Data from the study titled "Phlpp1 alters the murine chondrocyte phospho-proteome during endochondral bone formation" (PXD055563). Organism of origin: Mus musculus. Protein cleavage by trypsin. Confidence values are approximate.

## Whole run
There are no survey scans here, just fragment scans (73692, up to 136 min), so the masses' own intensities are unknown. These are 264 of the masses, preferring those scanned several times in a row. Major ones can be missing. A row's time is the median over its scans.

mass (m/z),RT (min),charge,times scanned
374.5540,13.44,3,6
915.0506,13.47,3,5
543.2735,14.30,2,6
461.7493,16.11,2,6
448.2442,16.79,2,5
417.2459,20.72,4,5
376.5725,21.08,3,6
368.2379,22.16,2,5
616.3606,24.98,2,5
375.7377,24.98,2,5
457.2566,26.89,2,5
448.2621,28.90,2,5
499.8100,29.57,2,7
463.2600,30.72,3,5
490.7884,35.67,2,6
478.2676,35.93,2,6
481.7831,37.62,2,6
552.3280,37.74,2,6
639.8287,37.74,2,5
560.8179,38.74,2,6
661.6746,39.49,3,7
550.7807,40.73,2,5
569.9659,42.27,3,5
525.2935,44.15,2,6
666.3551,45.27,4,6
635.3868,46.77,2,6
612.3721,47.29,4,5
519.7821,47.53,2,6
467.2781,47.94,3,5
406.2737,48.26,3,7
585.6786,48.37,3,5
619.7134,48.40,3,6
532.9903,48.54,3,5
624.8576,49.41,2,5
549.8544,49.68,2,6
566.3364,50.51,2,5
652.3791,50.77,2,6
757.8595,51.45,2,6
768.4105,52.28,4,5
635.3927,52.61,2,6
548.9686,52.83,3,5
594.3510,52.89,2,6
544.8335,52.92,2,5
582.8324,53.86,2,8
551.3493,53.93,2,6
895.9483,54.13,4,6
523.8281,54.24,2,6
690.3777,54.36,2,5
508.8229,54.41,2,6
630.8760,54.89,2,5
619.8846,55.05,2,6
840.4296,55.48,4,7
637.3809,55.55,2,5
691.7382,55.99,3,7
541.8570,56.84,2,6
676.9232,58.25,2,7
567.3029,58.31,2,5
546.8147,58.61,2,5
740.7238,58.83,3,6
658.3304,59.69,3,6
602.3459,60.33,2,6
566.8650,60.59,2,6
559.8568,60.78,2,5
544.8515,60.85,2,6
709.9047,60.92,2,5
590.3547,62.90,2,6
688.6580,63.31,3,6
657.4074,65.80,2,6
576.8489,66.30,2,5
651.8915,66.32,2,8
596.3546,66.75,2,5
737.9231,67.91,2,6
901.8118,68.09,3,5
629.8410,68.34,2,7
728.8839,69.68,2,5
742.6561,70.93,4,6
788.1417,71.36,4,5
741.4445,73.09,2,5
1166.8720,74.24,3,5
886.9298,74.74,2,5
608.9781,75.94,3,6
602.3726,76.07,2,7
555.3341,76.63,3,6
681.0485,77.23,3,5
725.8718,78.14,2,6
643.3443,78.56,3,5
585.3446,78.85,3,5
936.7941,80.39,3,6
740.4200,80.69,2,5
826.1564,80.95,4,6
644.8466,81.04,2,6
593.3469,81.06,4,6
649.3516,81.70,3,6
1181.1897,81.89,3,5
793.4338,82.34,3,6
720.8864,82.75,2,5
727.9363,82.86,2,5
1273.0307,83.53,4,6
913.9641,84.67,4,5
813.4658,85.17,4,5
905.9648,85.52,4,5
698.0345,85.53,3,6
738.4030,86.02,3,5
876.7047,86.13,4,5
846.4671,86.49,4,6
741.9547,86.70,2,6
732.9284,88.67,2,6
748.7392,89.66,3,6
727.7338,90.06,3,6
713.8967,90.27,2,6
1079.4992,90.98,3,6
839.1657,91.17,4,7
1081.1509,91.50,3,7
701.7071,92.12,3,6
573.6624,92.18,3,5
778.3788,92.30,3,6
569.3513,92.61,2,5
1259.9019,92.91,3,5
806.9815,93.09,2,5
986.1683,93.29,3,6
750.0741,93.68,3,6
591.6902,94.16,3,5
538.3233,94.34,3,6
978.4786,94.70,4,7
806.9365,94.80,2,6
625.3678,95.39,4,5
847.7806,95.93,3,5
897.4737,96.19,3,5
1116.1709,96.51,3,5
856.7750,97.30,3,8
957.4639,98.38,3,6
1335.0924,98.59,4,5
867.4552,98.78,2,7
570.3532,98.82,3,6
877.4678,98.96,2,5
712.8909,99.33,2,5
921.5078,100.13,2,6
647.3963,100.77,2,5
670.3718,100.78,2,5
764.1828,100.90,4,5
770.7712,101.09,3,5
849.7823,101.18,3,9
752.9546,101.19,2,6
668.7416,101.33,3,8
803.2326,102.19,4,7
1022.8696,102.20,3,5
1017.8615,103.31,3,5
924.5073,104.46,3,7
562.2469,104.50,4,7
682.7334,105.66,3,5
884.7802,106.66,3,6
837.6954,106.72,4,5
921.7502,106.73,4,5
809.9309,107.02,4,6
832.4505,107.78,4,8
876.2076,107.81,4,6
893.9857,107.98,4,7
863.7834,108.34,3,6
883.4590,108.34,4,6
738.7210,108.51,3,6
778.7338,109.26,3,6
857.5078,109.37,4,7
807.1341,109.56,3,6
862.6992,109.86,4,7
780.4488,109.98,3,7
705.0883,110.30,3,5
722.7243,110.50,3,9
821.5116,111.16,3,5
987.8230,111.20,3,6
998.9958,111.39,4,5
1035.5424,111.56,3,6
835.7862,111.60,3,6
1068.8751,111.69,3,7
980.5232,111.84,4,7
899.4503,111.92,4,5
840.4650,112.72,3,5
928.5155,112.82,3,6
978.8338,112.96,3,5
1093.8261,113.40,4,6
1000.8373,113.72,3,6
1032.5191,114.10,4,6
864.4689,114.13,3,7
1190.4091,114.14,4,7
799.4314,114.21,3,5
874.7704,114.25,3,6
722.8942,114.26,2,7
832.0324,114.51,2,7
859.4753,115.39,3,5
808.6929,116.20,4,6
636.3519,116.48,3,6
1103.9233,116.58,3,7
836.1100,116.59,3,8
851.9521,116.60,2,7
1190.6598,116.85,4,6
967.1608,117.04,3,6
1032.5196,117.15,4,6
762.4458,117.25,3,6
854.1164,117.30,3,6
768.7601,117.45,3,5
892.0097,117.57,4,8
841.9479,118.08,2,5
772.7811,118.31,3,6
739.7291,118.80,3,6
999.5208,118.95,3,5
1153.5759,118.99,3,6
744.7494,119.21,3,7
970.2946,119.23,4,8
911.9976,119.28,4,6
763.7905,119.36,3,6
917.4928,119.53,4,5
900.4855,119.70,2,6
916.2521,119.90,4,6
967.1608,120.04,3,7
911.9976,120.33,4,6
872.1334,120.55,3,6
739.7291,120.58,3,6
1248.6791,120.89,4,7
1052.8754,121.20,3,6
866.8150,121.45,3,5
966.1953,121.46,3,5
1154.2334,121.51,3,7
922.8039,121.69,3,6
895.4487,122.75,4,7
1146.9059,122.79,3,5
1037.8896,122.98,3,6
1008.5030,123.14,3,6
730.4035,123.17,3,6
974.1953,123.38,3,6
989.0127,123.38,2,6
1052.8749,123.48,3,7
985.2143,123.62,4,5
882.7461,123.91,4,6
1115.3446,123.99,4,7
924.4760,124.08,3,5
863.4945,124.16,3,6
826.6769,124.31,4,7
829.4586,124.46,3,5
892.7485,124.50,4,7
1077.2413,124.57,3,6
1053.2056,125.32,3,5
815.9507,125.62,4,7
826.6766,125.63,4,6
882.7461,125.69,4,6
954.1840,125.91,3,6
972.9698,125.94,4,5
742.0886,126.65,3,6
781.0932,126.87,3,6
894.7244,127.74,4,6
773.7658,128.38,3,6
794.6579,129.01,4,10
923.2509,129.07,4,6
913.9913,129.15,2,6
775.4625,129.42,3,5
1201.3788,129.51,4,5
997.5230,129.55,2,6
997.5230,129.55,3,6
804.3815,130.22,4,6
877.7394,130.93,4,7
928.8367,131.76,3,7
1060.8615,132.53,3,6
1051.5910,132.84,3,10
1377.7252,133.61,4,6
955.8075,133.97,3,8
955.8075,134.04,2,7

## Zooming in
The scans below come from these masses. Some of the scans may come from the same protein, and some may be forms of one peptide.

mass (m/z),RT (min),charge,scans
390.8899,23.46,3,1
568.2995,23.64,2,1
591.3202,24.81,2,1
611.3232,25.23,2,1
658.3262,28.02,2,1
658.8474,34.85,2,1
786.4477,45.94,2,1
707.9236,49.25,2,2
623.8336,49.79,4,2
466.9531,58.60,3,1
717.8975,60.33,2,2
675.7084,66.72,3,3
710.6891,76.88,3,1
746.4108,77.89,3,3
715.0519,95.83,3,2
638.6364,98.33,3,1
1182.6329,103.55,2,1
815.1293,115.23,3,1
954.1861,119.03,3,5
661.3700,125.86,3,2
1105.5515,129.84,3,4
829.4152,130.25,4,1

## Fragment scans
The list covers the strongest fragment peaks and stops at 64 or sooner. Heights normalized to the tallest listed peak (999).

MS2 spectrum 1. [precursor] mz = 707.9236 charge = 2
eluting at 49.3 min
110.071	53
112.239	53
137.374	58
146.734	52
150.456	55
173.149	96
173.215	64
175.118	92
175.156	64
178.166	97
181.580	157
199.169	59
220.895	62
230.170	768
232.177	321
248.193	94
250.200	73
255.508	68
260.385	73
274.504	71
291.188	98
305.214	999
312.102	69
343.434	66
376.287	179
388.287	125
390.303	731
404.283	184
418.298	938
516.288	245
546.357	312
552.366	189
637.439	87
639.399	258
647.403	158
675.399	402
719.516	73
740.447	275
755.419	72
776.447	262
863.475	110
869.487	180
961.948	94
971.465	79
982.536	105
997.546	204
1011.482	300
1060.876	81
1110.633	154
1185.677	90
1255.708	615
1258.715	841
Putative peptide: (+304.21)-LQETSTK(+304.21)
Certainty: 99%
Source protein: Protein KRI1 homolog (Kri1, Q8VDQ9) (or a close relative)
Fragment annotation:
305.214	intact tag
390.303	a1
418.298	b1
546.357	b2
552.366	y2
639.399	y3
647.403	a3
675.399	b3
740.447	y4
776.447	b4
863.475	b5
869.487	y5
997.546	y6

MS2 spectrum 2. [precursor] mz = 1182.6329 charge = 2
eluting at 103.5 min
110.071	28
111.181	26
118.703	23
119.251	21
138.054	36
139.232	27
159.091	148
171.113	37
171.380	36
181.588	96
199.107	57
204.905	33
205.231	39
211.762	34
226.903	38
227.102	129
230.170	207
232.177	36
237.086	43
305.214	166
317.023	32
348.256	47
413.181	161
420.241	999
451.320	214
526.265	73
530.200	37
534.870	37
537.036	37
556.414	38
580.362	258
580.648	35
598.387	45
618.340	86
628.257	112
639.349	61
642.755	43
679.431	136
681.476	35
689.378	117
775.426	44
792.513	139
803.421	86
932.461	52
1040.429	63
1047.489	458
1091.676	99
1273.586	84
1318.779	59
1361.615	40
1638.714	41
Putative peptide: (+304.21)-DPTANEDPEWILVEK(+304.21)
Certainty: 99%
Source protein: Reticulocalbin-2 (Rcn2, Q8BP92)
Fragment annotation:
159.091	W immonium
171.113	int(PT-CO)
199.107	int(PT)
227.102	int(PE)
305.214	intact tag
413.181	int(PEW)
420.241	b1
451.320	y1
526.265	int(PEWI)
580.362	y2
618.340	b3
628.257	int(PTANED)
639.349	int(PEWIL)
679.431	y3
689.378	b4
775.426	a5
792.513	y4
803.421	b5
932.461	b6
1047.489	b7
1091.676	y6
1273.586	b9

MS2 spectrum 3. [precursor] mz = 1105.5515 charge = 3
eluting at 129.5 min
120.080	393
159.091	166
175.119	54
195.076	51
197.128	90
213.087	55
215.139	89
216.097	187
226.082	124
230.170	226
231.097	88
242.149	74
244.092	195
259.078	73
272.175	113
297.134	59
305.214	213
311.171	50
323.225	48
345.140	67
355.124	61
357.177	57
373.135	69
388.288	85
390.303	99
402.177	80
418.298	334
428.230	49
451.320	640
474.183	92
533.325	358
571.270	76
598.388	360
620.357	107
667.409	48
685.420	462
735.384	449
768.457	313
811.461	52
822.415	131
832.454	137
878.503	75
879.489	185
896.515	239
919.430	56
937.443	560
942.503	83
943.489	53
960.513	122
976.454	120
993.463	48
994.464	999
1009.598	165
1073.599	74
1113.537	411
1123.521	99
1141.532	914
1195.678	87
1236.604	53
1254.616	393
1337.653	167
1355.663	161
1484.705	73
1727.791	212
Putative peptide: (+304.21)-IDSDSDGFLTENELSQWIQM(+15.99)SFK(+304.21)
Certainty: 99%
Source protein: Reticulocalbin-2 (Rcn2, Q8BP92)
Fragment annotation:
120.080	F immonium
159.091	W immonium
197.128	int(LT-H2O)
213.087	int(TE-H2O)
215.139	int(LT)
216.097	int(SQ)
226.082	int(EN-H2O)
231.097	int(TE)
242.149	int(IQ)
244.092	int(EN)
305.214	intact tag
345.140	int(TEN)
355.124	int(ENE-H2O)
357.177	int(NEL)
373.135	int(ENE)
390.303	a1
402.177	int(SQW)
418.298	b1
428.230	int(QWI)
451.320	y1
474.183	int(TENE)
533.325	b2
598.388	y2
620.357	b3
667.409	y3-H2O
685.420	y3
735.384	b4
768.457	y4-CH4SO
822.415	b5
832.454	y4
896.515	y5-CH4SO
919.430	b6-H2O
937.443	b6
942.503	y5-H2O
943.489	y5-NH3
960.513	y5
976.454	b7-H2O
994.464	b7
1009.598	y6-CH4SO
1073.599	y6
1113.537	a8
1123.521	b8-H2O
1141.532	b8
1195.678	y7-CH4SO
1236.604	b9-H2O
1254.616	b9
1337.653	b10-H2O
1355.663	b10
1484.705	b11
1727.791	b13

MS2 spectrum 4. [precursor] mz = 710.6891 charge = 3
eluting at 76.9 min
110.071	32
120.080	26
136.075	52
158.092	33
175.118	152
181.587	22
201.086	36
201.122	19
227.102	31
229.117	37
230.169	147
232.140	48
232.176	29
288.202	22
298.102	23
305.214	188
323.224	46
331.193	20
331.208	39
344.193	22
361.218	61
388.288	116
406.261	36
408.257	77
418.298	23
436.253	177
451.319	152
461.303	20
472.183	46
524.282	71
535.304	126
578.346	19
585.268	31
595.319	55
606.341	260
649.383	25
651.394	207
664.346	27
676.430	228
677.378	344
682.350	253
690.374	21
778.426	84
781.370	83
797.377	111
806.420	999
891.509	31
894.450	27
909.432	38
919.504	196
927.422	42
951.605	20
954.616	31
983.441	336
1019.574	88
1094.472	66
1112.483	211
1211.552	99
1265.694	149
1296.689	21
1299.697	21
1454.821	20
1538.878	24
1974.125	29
Putative peptide: (+304.21)-TEAAEIVEGEDSAYSVR
Certainty: 99%
Source protein: Filamin-C (Flnc, Q8VHX6)
Fragment annotation:
136.075	Y immonium
158.092	y1-NH3
175.118	y1
201.086	int(EA)
201.122	int(VE-CO)
229.117	int(VE)
305.214	intact tag
344.193	y3-NH3
361.218	y3
406.261	b1
524.282	y4
535.304	b2
578.346	a3
595.319	y5
606.341	b3
649.383	a4
664.346	y6-H2O
677.378	b4
682.350	y6
778.426	a5
797.377	y7
806.420	b5
891.509	a6
919.504	b6
983.441	y9
1094.472	y10-H2O
1112.483	y10
1211.552	y11

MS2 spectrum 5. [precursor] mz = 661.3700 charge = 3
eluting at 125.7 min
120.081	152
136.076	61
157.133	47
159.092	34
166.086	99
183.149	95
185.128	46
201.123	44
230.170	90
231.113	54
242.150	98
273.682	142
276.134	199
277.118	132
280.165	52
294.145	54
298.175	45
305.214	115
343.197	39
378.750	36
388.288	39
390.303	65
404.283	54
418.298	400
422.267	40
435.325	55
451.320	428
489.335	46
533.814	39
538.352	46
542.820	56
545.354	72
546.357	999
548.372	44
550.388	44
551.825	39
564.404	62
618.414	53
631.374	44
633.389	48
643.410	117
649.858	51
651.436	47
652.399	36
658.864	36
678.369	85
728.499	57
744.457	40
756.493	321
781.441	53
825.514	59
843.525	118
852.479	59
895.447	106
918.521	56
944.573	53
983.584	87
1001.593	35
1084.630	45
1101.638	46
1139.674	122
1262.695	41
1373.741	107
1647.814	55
Putative peptide: (+304.21)-IQPLSTGTMTGLALQF
Certainty: 99%
Source protein: Matrilin-1 (Matn1, P51942)
Fragment annotation:
120.081	F immonium
157.133	int(LA-CO)
166.086	y1
185.128	int(LA)
201.123	int(LS)
242.150	int(LQ)
276.134	y2-H2O
277.118	y2-NH3
280.165	int(PLS-H2O)
294.145	y2
298.175	int(PLS)
305.214	intact tag
343.197	int(TGLA)
390.303	a1
418.298	b1
546.357	b2
643.410	b3
728.499	a4
756.493	b4
825.514	b5-H2O
843.525	b5
944.573	b6
983.584	b7-H2O
1001.593	b7
1084.630	b8-H2O
1373.741	b11-H2O

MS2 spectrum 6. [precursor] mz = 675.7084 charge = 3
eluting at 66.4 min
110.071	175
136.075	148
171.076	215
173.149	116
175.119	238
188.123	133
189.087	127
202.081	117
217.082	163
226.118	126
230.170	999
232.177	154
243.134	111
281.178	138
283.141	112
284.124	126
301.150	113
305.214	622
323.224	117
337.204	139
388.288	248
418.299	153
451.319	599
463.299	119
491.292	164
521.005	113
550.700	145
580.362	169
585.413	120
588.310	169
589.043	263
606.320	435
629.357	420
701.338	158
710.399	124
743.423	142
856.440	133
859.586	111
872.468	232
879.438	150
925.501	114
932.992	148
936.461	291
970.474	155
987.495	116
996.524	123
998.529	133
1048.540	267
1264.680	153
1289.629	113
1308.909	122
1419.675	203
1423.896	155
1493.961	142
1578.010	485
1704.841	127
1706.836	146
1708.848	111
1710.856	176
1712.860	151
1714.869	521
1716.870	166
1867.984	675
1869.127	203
Putative peptide: (+304.21)-WDK(+304.21)DEYEK(+304.21)
Certainty: 99%
Source protein: Zinc finger matrin-type protein 2 (Zmat2, Q9CPW7)
Fragment annotation:
136.075	Y immonium
305.214	intact tag
451.319	y1
463.299	a1
491.292	b1
580.362	y2
588.310	b2-H2O
606.320	b2
710.399	y6++
743.423	y3
872.468	y4
970.474	y5-NH3
987.495	y5
1264.680	b5-H2O

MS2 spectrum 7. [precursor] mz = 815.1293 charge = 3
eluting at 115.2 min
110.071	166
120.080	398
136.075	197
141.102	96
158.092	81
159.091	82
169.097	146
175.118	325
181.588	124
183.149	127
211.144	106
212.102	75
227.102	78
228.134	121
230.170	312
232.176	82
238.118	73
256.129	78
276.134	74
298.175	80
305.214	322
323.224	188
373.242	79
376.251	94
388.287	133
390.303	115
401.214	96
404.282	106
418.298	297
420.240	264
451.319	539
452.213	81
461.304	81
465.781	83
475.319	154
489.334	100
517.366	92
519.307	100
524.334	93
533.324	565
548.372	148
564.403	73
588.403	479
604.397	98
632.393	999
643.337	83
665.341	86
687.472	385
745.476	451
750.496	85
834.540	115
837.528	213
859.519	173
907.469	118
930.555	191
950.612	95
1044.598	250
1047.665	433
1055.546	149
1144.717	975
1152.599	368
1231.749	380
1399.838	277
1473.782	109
Putative peptide: (+304.21)-IGIVFQISQPPEQELGINR via the M+1 peak
Certainty: 90%
Source protein: Brefeldin A-inhibited guanine nucleotide-exchange protein 1 (Arfgef1, G3X9K3)
Fragment annotation:
120.080	F immonium
158.092	y1-NH3
175.118	y1
305.214	intact tag
390.303	a1
418.298	b1
452.213	int(QPPE)
475.319	b2
588.403	b3
687.472	b4
834.540	b5
1055.546	y9
1152.599	y10

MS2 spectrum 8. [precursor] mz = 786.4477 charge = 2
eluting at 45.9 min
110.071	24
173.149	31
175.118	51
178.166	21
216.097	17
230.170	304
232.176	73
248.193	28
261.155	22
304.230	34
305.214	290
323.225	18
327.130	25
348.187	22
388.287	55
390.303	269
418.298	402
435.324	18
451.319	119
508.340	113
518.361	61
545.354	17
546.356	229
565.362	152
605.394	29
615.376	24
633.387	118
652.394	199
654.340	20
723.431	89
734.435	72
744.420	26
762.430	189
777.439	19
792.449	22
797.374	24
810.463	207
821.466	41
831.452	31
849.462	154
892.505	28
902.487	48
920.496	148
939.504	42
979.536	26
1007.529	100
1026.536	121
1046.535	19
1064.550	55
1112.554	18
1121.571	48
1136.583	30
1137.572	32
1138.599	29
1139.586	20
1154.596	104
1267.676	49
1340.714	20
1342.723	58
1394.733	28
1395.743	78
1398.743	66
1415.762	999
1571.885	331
Putative peptide: (+304.21)-LQSESASGGK(+304.21)
Certainty: 99%
Source protein: Exosome RNA helicase MTR4 (Mtrex, Q9CZU3)
Fragment annotation:
216.097	int(QS)
305.214	intact tag
390.303	a1
418.298	b1
451.319	y1
508.340	y2
518.361	a2
546.356	b2
565.362	y3
605.394	a3
615.376	b3-H2O
633.387	b3
652.394	y4
723.431	y5
734.435	a4
744.420	b4-H2O
762.430	b4
777.439	precursor-H2O++
792.449	y6-H2O
810.463	y6
821.466	a5
831.452	b5-H2O
849.462	b5
892.505	a6
902.487	b6-H2O
920.496	b6
939.504	y7
979.536	a7
1007.529	b7
1026.536	y8
1046.535	b8-H2O
1064.550	b8
1121.571	b9
1136.583	y9-H2O
1137.572	y9-NH3
1154.596	y9
1571.885	precursor

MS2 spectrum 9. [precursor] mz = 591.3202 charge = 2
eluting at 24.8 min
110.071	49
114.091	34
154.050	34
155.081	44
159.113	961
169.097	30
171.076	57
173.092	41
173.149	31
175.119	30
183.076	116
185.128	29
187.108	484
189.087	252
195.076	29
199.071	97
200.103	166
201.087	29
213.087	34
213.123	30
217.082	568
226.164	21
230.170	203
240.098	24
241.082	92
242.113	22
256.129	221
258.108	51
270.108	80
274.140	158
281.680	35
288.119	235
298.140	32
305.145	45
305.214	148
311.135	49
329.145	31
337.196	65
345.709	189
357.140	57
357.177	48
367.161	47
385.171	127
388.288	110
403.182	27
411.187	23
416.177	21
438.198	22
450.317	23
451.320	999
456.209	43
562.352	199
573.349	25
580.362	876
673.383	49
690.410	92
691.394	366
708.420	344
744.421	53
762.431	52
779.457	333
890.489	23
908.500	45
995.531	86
Putative peptide: SVSEAQEK(+304.21)
Certainty: 99%
Source protein: TBC1 domain family member 15 (Tbc1d15, Q9CXF4)
Fragment annotation:
159.113	a2
169.097	b2-H2O
173.092	int(EA-CO)
183.076	int(EA-H2O)
187.108	b2
189.087	int(SE-CO)
199.071	int(SE-H2O)
200.103	int(AQ)
201.087	int(EA)
217.082	int(SE)
240.098	int(QE-H2O)
256.129	b3-H2O
258.108	int(QE)
270.108	int(SEA-H2O)
274.140	b3
288.119	int(SEA)
305.214	intact tag
311.135	int(EAQ-H2O)
329.145	int(EAQ)
385.171	b4-H2O
403.182	b4
416.177	int(SEAQ)
451.320	y1
456.209	b5-H2O
562.352	y2-H2O
580.362	y2
690.410	y3-H2O
691.394	y3-NH3
708.420	y3
762.431	y4-NH3
779.457	y4
890.489	y5-H2O
908.500	y5
995.531	y6

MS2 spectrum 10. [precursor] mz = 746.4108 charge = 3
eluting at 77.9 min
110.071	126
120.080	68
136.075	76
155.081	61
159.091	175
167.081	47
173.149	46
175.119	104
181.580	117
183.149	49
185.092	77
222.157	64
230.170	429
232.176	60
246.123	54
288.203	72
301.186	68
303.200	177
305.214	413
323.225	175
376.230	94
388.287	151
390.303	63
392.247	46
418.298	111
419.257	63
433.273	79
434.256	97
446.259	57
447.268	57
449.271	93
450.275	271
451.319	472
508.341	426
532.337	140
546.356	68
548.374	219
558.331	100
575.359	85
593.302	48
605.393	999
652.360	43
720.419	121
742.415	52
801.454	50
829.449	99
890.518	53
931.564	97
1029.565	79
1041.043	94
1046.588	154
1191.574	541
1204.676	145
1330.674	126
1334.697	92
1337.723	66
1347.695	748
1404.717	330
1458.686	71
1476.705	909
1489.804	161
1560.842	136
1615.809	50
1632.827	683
Putative peptide: (+304.21)-NRPSSISWDGLDPGK(+304.21)
Certainty: 99%
Source protein: Phosphatidylethanolamine-binding protein 1 (Pebp1, P70296)
Fragment annotation:
155.081	int(PG)
159.091	W immonium
167.081	int(PS-H2O)
185.092	int(PS)
303.200	y3++
305.214	intact tag
419.257	b1
451.319	y1
508.341	y2
558.331	b2-NH3
575.359	b2
605.393	y3
720.419	y4
742.415	b4-NH3
829.449	b5-NH3
890.518	y6
1029.565	b7-NH3
1046.588	b7
1330.674	b9-NH3
1347.695	b9
1404.717	b10
1615.809	b12-NH3
1632.827	b12

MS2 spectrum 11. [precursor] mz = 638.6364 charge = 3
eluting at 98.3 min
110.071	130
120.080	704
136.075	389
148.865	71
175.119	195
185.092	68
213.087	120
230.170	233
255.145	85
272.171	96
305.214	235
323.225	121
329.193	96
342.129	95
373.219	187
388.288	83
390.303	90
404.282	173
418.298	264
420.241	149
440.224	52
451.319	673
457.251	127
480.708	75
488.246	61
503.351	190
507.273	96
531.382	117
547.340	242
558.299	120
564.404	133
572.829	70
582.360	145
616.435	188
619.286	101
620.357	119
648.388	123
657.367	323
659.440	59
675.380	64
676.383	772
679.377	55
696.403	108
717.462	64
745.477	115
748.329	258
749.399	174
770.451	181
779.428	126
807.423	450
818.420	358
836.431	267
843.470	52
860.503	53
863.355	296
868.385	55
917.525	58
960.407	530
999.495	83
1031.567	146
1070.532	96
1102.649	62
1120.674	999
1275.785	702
Putative peptide: (+304.21)-LEEMFPDEMDTPR
Certainty: 99%
Source protein: Pre-rRNA-processing protein TSR1 homolog (Tsr1, Q5SWD9)
Fragment annotation:
120.080	F immonium
175.119	y1
255.145	y2-NH3
272.171	y2
305.214	intact tag
342.129	int(PDE)
373.219	y3
390.303	a1
418.298	b1
480.708	y8++
488.246	y4
547.340	b2
619.286	y5
648.388	a3
676.383	b3
748.329	y6
779.428	a4
807.423	b4
863.355	y7
960.407	y8

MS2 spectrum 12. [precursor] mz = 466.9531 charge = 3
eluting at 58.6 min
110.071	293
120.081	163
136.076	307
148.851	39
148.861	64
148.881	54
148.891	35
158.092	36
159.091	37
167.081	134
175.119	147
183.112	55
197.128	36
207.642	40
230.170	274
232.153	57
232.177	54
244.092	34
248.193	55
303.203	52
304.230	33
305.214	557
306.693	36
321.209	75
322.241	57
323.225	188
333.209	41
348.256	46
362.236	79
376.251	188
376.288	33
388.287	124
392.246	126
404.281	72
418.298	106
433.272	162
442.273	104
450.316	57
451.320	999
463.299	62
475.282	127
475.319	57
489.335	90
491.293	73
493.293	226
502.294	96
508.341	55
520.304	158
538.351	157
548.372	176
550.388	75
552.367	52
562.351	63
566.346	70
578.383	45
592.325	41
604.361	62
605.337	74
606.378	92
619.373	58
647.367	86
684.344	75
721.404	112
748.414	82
Putative peptide: (+304.21)-STLDQVK(+304.21)
Certainty: 98%
Source protein: Zinc finger matrin-type protein 2 (Zmat2, Q9CPW7)
Fragment annotation:
305.214	intact tag
392.246	b1
451.320	y1
475.282	b2-H2O
493.293	b2
550.388	y2
578.383	a3
606.378	b3
721.404	b4

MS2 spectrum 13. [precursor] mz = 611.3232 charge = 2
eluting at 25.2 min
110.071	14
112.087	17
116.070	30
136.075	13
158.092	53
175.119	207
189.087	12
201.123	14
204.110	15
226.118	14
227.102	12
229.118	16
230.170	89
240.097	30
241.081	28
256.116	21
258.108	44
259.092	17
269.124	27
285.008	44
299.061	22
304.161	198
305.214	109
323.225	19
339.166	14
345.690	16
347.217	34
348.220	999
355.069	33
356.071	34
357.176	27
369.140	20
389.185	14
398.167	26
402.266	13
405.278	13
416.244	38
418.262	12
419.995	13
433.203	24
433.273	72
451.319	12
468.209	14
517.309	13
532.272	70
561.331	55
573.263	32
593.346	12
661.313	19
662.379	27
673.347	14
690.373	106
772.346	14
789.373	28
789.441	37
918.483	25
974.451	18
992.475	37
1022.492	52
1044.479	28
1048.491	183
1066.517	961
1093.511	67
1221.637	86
Putative peptide: (+304.21)-QQEVEER
Certainty: 99%
Source protein: Spliceosome associated factor 3, U4/U6 recycling protein (Sart3, Q9JLI8)
Fragment annotation:
112.087	R-NH3 immonium
158.092	y1-NH3
175.119	y1
304.161	y2
305.214	intact tag
339.166	int(QEV-H2O)
357.176	int(QEV)
405.278	a1
433.203	y3
433.273	b1
532.272	y4
561.331	b2
661.313	y5
662.379	a3
673.347	b3-NH3
690.373	b3
772.346	y6-NH3
789.373	y6
789.441	b4
918.483	b5
1221.637	precursor

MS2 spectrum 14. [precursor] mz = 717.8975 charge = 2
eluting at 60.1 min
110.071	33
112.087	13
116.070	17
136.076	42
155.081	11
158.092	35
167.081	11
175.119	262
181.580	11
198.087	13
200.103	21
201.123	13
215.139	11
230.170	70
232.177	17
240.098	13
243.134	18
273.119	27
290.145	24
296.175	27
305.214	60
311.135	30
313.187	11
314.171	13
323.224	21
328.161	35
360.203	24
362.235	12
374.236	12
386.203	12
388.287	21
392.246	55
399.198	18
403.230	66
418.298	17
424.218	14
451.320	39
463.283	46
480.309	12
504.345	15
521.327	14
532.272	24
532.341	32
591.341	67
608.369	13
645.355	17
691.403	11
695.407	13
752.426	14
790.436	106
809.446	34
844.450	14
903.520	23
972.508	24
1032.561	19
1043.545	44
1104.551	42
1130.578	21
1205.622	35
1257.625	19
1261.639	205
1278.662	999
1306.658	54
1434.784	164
Putative peptide: (+304.21)-SAQQALELDR
Certainty: 99%
Source protein: Spliceosome associated factor 3, U4/U6 recycling protein (Sart3, Q9JLI8)
Fragment annotation:
112.087	R-NH3 immonium
158.092	y1-NH3
175.119	y1
273.119	y2-NH3
290.145	y2
305.214	intact tag
313.187	int(QAL)
314.171	int(ALE)
328.161	int(AQQ)
386.203	y3-NH3
392.246	b1
399.198	int(AQQA)
403.230	y3
463.283	b2
532.272	y4
591.341	b3
645.355	y5
790.436	b5
844.450	y7
903.520	b6
972.508	y8
1032.561	b7
1043.545	y9
1434.784	precursor

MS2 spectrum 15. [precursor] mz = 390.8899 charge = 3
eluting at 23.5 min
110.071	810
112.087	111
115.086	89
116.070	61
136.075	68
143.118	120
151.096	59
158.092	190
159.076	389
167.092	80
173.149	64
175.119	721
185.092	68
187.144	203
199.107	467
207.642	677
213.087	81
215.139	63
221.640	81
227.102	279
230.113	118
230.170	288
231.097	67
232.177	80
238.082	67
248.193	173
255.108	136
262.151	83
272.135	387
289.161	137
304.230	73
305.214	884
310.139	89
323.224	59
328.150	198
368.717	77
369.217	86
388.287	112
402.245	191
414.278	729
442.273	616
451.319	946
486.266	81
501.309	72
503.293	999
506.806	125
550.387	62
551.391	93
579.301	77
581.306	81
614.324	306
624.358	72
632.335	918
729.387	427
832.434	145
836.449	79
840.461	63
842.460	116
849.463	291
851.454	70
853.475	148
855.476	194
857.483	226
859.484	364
Putative peptide: (+304.21)-HPETINR
Certainty: 99%
Source protein: Brefeldin A-inhibited guanine nucleotide-exchange protein 1 (Arfgef1, G3X9K3)
Fragment annotation:
110.071	H immonium
112.087	R-NH3 immonium
158.092	y1-NH3
175.119	y1
187.144	int(TI-CO)
199.107	int(PE-CO)
213.087	int(ET-H2O)
215.139	int(TI)
221.640	b1++
227.102	int(PE)
231.097	int(ET)
272.135	y2-NH3
289.161	y2
305.214	intact tag
310.139	int(PET-H2O)
328.150	int(PET)
402.245	y3
414.278	a1
442.273	b1
486.266	y4-NH3
503.293	y4
614.324	y5-H2O
632.335	y5
729.387	y6

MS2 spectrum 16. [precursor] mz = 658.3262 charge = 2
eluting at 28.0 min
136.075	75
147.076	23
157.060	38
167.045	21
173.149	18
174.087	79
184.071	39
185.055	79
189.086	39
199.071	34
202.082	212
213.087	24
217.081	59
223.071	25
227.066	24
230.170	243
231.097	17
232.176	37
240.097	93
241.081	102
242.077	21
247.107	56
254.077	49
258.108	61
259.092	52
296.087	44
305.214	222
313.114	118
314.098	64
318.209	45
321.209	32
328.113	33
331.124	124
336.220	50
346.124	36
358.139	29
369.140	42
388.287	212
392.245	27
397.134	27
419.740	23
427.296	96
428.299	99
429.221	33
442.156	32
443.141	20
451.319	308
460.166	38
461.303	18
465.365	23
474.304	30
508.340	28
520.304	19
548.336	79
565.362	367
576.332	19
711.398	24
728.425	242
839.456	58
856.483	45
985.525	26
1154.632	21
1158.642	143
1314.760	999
Putative peptide: NSEEQYNK(+304.21)
Certainty: 99%
Source protein: Exosome RNA helicase MTR4 (Mtrex, Q9CZU3)
Fragment annotation:
136.075	Y immonium
174.087	a2
184.071	b2-H2O
185.055	b2-NH3
202.082	b2
305.214	intact tag
313.114	b3-H2O
314.098	b3-NH3
328.113	int(SEE-H2O)
331.124	b3
346.124	int(SEE)
442.156	b4-H2O
443.141	b4-NH3
451.319	y1
460.166	b4
548.336	y2-NH3
565.362	y2
711.398	y3-NH3
728.425	y3
839.456	y4-NH3
856.483	y4
985.525	y5

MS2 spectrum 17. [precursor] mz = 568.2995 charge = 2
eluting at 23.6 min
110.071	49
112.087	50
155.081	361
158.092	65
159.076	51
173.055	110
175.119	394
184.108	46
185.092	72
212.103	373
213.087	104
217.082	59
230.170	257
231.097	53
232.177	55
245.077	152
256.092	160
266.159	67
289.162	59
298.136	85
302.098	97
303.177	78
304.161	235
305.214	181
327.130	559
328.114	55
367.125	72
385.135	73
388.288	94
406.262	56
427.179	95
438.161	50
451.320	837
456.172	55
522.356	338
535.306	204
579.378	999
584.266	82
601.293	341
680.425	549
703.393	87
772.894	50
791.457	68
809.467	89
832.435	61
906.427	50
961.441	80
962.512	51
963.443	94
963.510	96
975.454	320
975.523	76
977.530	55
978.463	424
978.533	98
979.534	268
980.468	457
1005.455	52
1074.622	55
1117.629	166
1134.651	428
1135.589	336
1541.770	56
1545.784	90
Putative peptide: (+304.21)-TEPAEER
Certainty: 90%
Source protein: Zinc finger FYVE domain-containing protein (Zfyve9, A2A8R0)
Fragment annotation:
112.087	R-NH3 immonium
158.092	y1-NH3
175.119	y1
304.161	y2
305.214	intact tag
406.262	b1
535.306	b2
584.266	y5-NH3
601.293	y5
703.393	b4
832.435	b5
1135.589	precursor

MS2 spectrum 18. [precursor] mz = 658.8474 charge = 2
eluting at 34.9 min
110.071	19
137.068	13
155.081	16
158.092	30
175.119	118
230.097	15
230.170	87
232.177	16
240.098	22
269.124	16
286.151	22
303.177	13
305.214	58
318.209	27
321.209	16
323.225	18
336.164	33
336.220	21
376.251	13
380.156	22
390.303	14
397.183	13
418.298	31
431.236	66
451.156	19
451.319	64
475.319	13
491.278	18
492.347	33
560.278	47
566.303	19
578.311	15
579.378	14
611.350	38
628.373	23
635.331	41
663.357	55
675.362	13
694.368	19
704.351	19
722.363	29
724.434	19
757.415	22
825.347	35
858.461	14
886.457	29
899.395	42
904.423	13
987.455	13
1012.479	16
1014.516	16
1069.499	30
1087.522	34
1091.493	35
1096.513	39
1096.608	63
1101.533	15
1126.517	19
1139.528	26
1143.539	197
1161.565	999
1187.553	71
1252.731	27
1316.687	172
Putative peptide: (+304.21)-LGH(+15.99)EEQQR
Certainty: 90%
Source protein: Reticulocalbin-2 (Rcn2, Q8BP92)
Fragment annotation:
110.071	H immonium
158.092	y1-NH3
175.119	y1
286.151	y2-NH3
303.177	y2
305.214	intact tag
390.303	a1
418.298	b1
431.236	y3
475.319	b2
560.278	y4
628.373	b3
757.415	b4
825.347	y6-NH3
858.461	a5
886.457	b5
899.395	y7
1014.516	b6
1316.687	precursor

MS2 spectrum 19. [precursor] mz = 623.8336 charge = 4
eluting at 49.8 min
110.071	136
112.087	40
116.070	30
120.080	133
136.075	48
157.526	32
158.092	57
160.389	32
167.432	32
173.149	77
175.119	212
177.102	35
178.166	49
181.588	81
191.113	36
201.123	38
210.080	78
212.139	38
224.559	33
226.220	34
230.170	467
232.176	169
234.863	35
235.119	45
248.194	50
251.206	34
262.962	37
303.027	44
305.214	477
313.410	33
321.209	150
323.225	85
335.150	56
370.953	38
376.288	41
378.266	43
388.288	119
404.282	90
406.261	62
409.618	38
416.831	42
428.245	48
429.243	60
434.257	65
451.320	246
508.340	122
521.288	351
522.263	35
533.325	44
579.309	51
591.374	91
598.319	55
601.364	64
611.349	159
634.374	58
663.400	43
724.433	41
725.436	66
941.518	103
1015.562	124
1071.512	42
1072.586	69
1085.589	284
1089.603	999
Putative peptide: no confident match

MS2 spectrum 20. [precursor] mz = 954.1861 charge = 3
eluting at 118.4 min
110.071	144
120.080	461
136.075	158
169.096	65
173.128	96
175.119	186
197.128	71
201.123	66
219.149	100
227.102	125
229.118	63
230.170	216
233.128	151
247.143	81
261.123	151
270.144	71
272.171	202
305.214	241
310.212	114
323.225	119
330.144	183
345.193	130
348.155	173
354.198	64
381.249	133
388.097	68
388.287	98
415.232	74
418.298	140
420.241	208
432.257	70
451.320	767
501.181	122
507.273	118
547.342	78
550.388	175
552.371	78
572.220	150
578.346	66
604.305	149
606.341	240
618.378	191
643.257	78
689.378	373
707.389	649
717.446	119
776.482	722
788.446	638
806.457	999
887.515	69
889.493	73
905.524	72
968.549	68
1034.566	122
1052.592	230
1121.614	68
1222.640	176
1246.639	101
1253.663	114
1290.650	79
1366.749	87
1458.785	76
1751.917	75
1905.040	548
Putative peptide: (+304.21)-DSVTVFVSNLPYSIEEPEVK(+304.21)
Certainty: 99%
Source protein: Spliceosome associated factor 3, U4/U6 recycling protein (Sart3, Q9JLI8)
Fragment annotation:
120.080	F immonium
136.075	Y immonium
173.128	int(VT-CO)
201.123	int(VT)
219.149	int(VF-CO)
227.102	int(EP)
229.118	int(EV)
233.128	int(PY-CO)
247.143	int(VF)
261.123	int(PY)
305.214	intact tag
330.144	int(PYS-H2O)
348.155	int(PYS)
420.241	b1
451.320	y1
507.273	b2
550.388	y2
578.346	a3
606.341	b3
689.378	b4-H2O
707.389	b4
776.482	y4
788.446	b5-H2O
806.457	b5
887.515	y5-H2O
905.524	y5
1034.566	y6
1052.592	b7
1121.614	b8-H2O
1253.663	b9
1366.749	b10

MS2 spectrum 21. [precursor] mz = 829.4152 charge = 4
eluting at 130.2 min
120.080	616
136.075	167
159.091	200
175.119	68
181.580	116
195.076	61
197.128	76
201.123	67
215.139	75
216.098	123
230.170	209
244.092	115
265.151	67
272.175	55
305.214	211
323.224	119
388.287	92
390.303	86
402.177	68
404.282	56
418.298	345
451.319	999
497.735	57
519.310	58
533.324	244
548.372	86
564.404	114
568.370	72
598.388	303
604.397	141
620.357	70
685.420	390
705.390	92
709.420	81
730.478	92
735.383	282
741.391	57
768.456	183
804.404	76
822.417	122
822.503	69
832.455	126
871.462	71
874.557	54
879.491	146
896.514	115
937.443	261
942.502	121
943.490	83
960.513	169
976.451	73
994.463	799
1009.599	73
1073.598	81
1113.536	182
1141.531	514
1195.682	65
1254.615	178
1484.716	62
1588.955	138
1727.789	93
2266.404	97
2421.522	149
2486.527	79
Same neutral mass as scan 3, in a different charge state. The peaks in common include scan 3's b11, b13, y1, y2, y3, y4, y5 and y6.
Putative peptide: (+304.21)-IDSDSDGFLTENELSQWIQM(+15.99)SFK(+304.21)
Certainty: 99%
Source protein: Reticulocalbin-2 (Rcn2, Q8BP92)
Fragment annotation:
120.080	F immonium
159.091	W immonium
197.128	int(LT-H2O)
201.123	int(LS)
215.139	int(LT)
216.098	int(SQ)
244.092	int(EN)
305.214	intact tag
390.303	a1
402.177	int(SQW)
418.298	b1
451.319	y1
533.324	b2
598.388	y2
620.357	b3
685.420	y3
735.383	b4
768.456	y4-CH4SO
804.404	b5-H2O
822.417	b5
832.455	y4
896.514	y5-CH4SO
937.443	b6
942.502	y5-H2O
943.490	y5-NH3
960.513	y5
976.451	b7-H2O
994.463	b7
1009.599	y6-CH4SO
1073.598	y6
1113.536	a8
1141.531	b8
1195.682	y7-CH4SO
1254.615	b9
1484.716	b11
1727.789	b13

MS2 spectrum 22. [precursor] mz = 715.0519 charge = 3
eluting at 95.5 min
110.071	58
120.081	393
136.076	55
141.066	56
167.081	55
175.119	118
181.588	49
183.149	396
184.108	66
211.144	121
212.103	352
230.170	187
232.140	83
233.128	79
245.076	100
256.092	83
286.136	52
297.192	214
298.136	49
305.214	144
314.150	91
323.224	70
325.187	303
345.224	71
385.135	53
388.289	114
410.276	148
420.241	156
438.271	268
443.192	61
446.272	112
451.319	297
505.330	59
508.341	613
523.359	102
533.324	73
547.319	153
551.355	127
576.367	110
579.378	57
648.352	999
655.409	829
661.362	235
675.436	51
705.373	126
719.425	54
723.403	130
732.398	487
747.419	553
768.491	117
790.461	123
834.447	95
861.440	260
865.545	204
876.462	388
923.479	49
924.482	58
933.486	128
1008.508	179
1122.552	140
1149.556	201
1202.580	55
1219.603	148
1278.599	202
Putative peptide: (+304.21)-DLDVEGTDEPIFGK(+304.21)
Certainty: 99%
Source protein: Exosome RNA helicase MTR4 (Mtrex, Q9CZU3)
Fragment annotation:
120.081	F immonium
183.149	int(PI-CO)
211.144	int(PI)
245.076	int(DE)
305.214	intact tag
420.241	b1
451.319	y1
505.330	a2
508.341	y2
533.324	b2
648.352	b3
655.409	y3
719.425	a4
747.419	b4
768.491	y4
865.545	y5
876.462	b5
933.486	b6
1149.556	b8
1278.599	b9

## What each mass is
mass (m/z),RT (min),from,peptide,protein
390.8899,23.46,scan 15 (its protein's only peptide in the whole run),(+304.21)-HPETINR,Arfgef1 (rests on one peptide)
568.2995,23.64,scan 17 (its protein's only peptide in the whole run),(+304.21)-TEPAEER,Zfyve9 (rests on one peptide)
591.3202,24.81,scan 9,SVSEAQEK(+304.21),Tbc1d15
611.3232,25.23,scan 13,(+304.21)-QQEVEER,Sart3
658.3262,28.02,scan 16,NSEEQYNK(+304.21),Mtrex
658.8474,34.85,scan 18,(+304.21)-LGH(+15.99)EEQQR,Rcn2
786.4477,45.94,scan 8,(+304.21)-LQSESASGGK(+304.21),Mtrex
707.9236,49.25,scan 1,(+304.21)-LQETSTK(+304.21),Kri1 (or a close relative)
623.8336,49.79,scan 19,unknown,-
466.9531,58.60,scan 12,(+304.21)-STLDQVK(+304.21),Zmat2
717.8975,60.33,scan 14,(+304.21)-SAQQALELDR,Sart3
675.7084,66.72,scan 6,(+304.21)-WDK(+304.21)DEYEK(+304.21),Zmat2
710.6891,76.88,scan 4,(+304.21)-TEAAEIVEGEDSAYSVR,Flnc
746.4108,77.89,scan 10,(+304.21)-NRPSSISWDGLDPGK(+304.21),Pebp1
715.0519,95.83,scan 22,(+304.21)-DLDVEGTDEPIFGK(+304.21),Mtrex
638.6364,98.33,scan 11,(+304.21)-LEEMFPDEMDTPR,Tsr1
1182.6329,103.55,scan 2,(+304.21)-DPTANEDPEWILVEK(+304.21),Rcn2
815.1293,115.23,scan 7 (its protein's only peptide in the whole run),(+304.21)-IGIVFQISQPPEQELGINR via the M+1 peak,Arfgef1 (rests on one peptide)
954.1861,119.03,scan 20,(+304.21)-DSVTVFVSNLPYSIEEPEVK(+304.21),Sart3
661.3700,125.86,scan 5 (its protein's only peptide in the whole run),(+304.21)-IQPLSTGTMTGLALQF,Matn1 (rests on one peptide)
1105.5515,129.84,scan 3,(+304.21)-IDSDSDGFLTENELSQWIQM(+15.99)SFK(+304.21),Rcn2
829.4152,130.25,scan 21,(+304.21)-IDSDSDGFLTENELSQWIQM(+15.99)SFK(+304.21),Rcn2

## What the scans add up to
- Scans 2, 3, 18 and 21: 3 peptides of Reticulocalbin-2 (Rcn2, Q8BP92). These scans cover residues 60-67, 76-98 and 221-235 of its 320 residues.
- Scans 6 and 12: 2 peptides of Zinc finger matrin-type protein 2 (Zmat2, Q9CPW7). These scans cover residues 16-23 and 117-123 of its 199 residues.
- Scans 7 and 15: 2 peptides of Brefeldin A-inhibited guanine nucleotide-exchange protein 1 (Arfgef1, G3X9K3). These scans cover residues 652-658 and 1827-1845 of its 1846 residues.
- Scans 8, 16 and 22: 3 peptides of Exosome RNA helicase MTR4 (Mtrex, Q9CZU3). These scans cover residues 50-59, 63-76 and 605-612 of its 1040 residues.
- Scans 13, 14 and 20: 3 peptides of Spliceosome associated factor 3, U4/U6 recycling protein (Sart3, Q9JLI8). These scans cover residues 458-464, 702-721 and 758-767 of its 962 residues.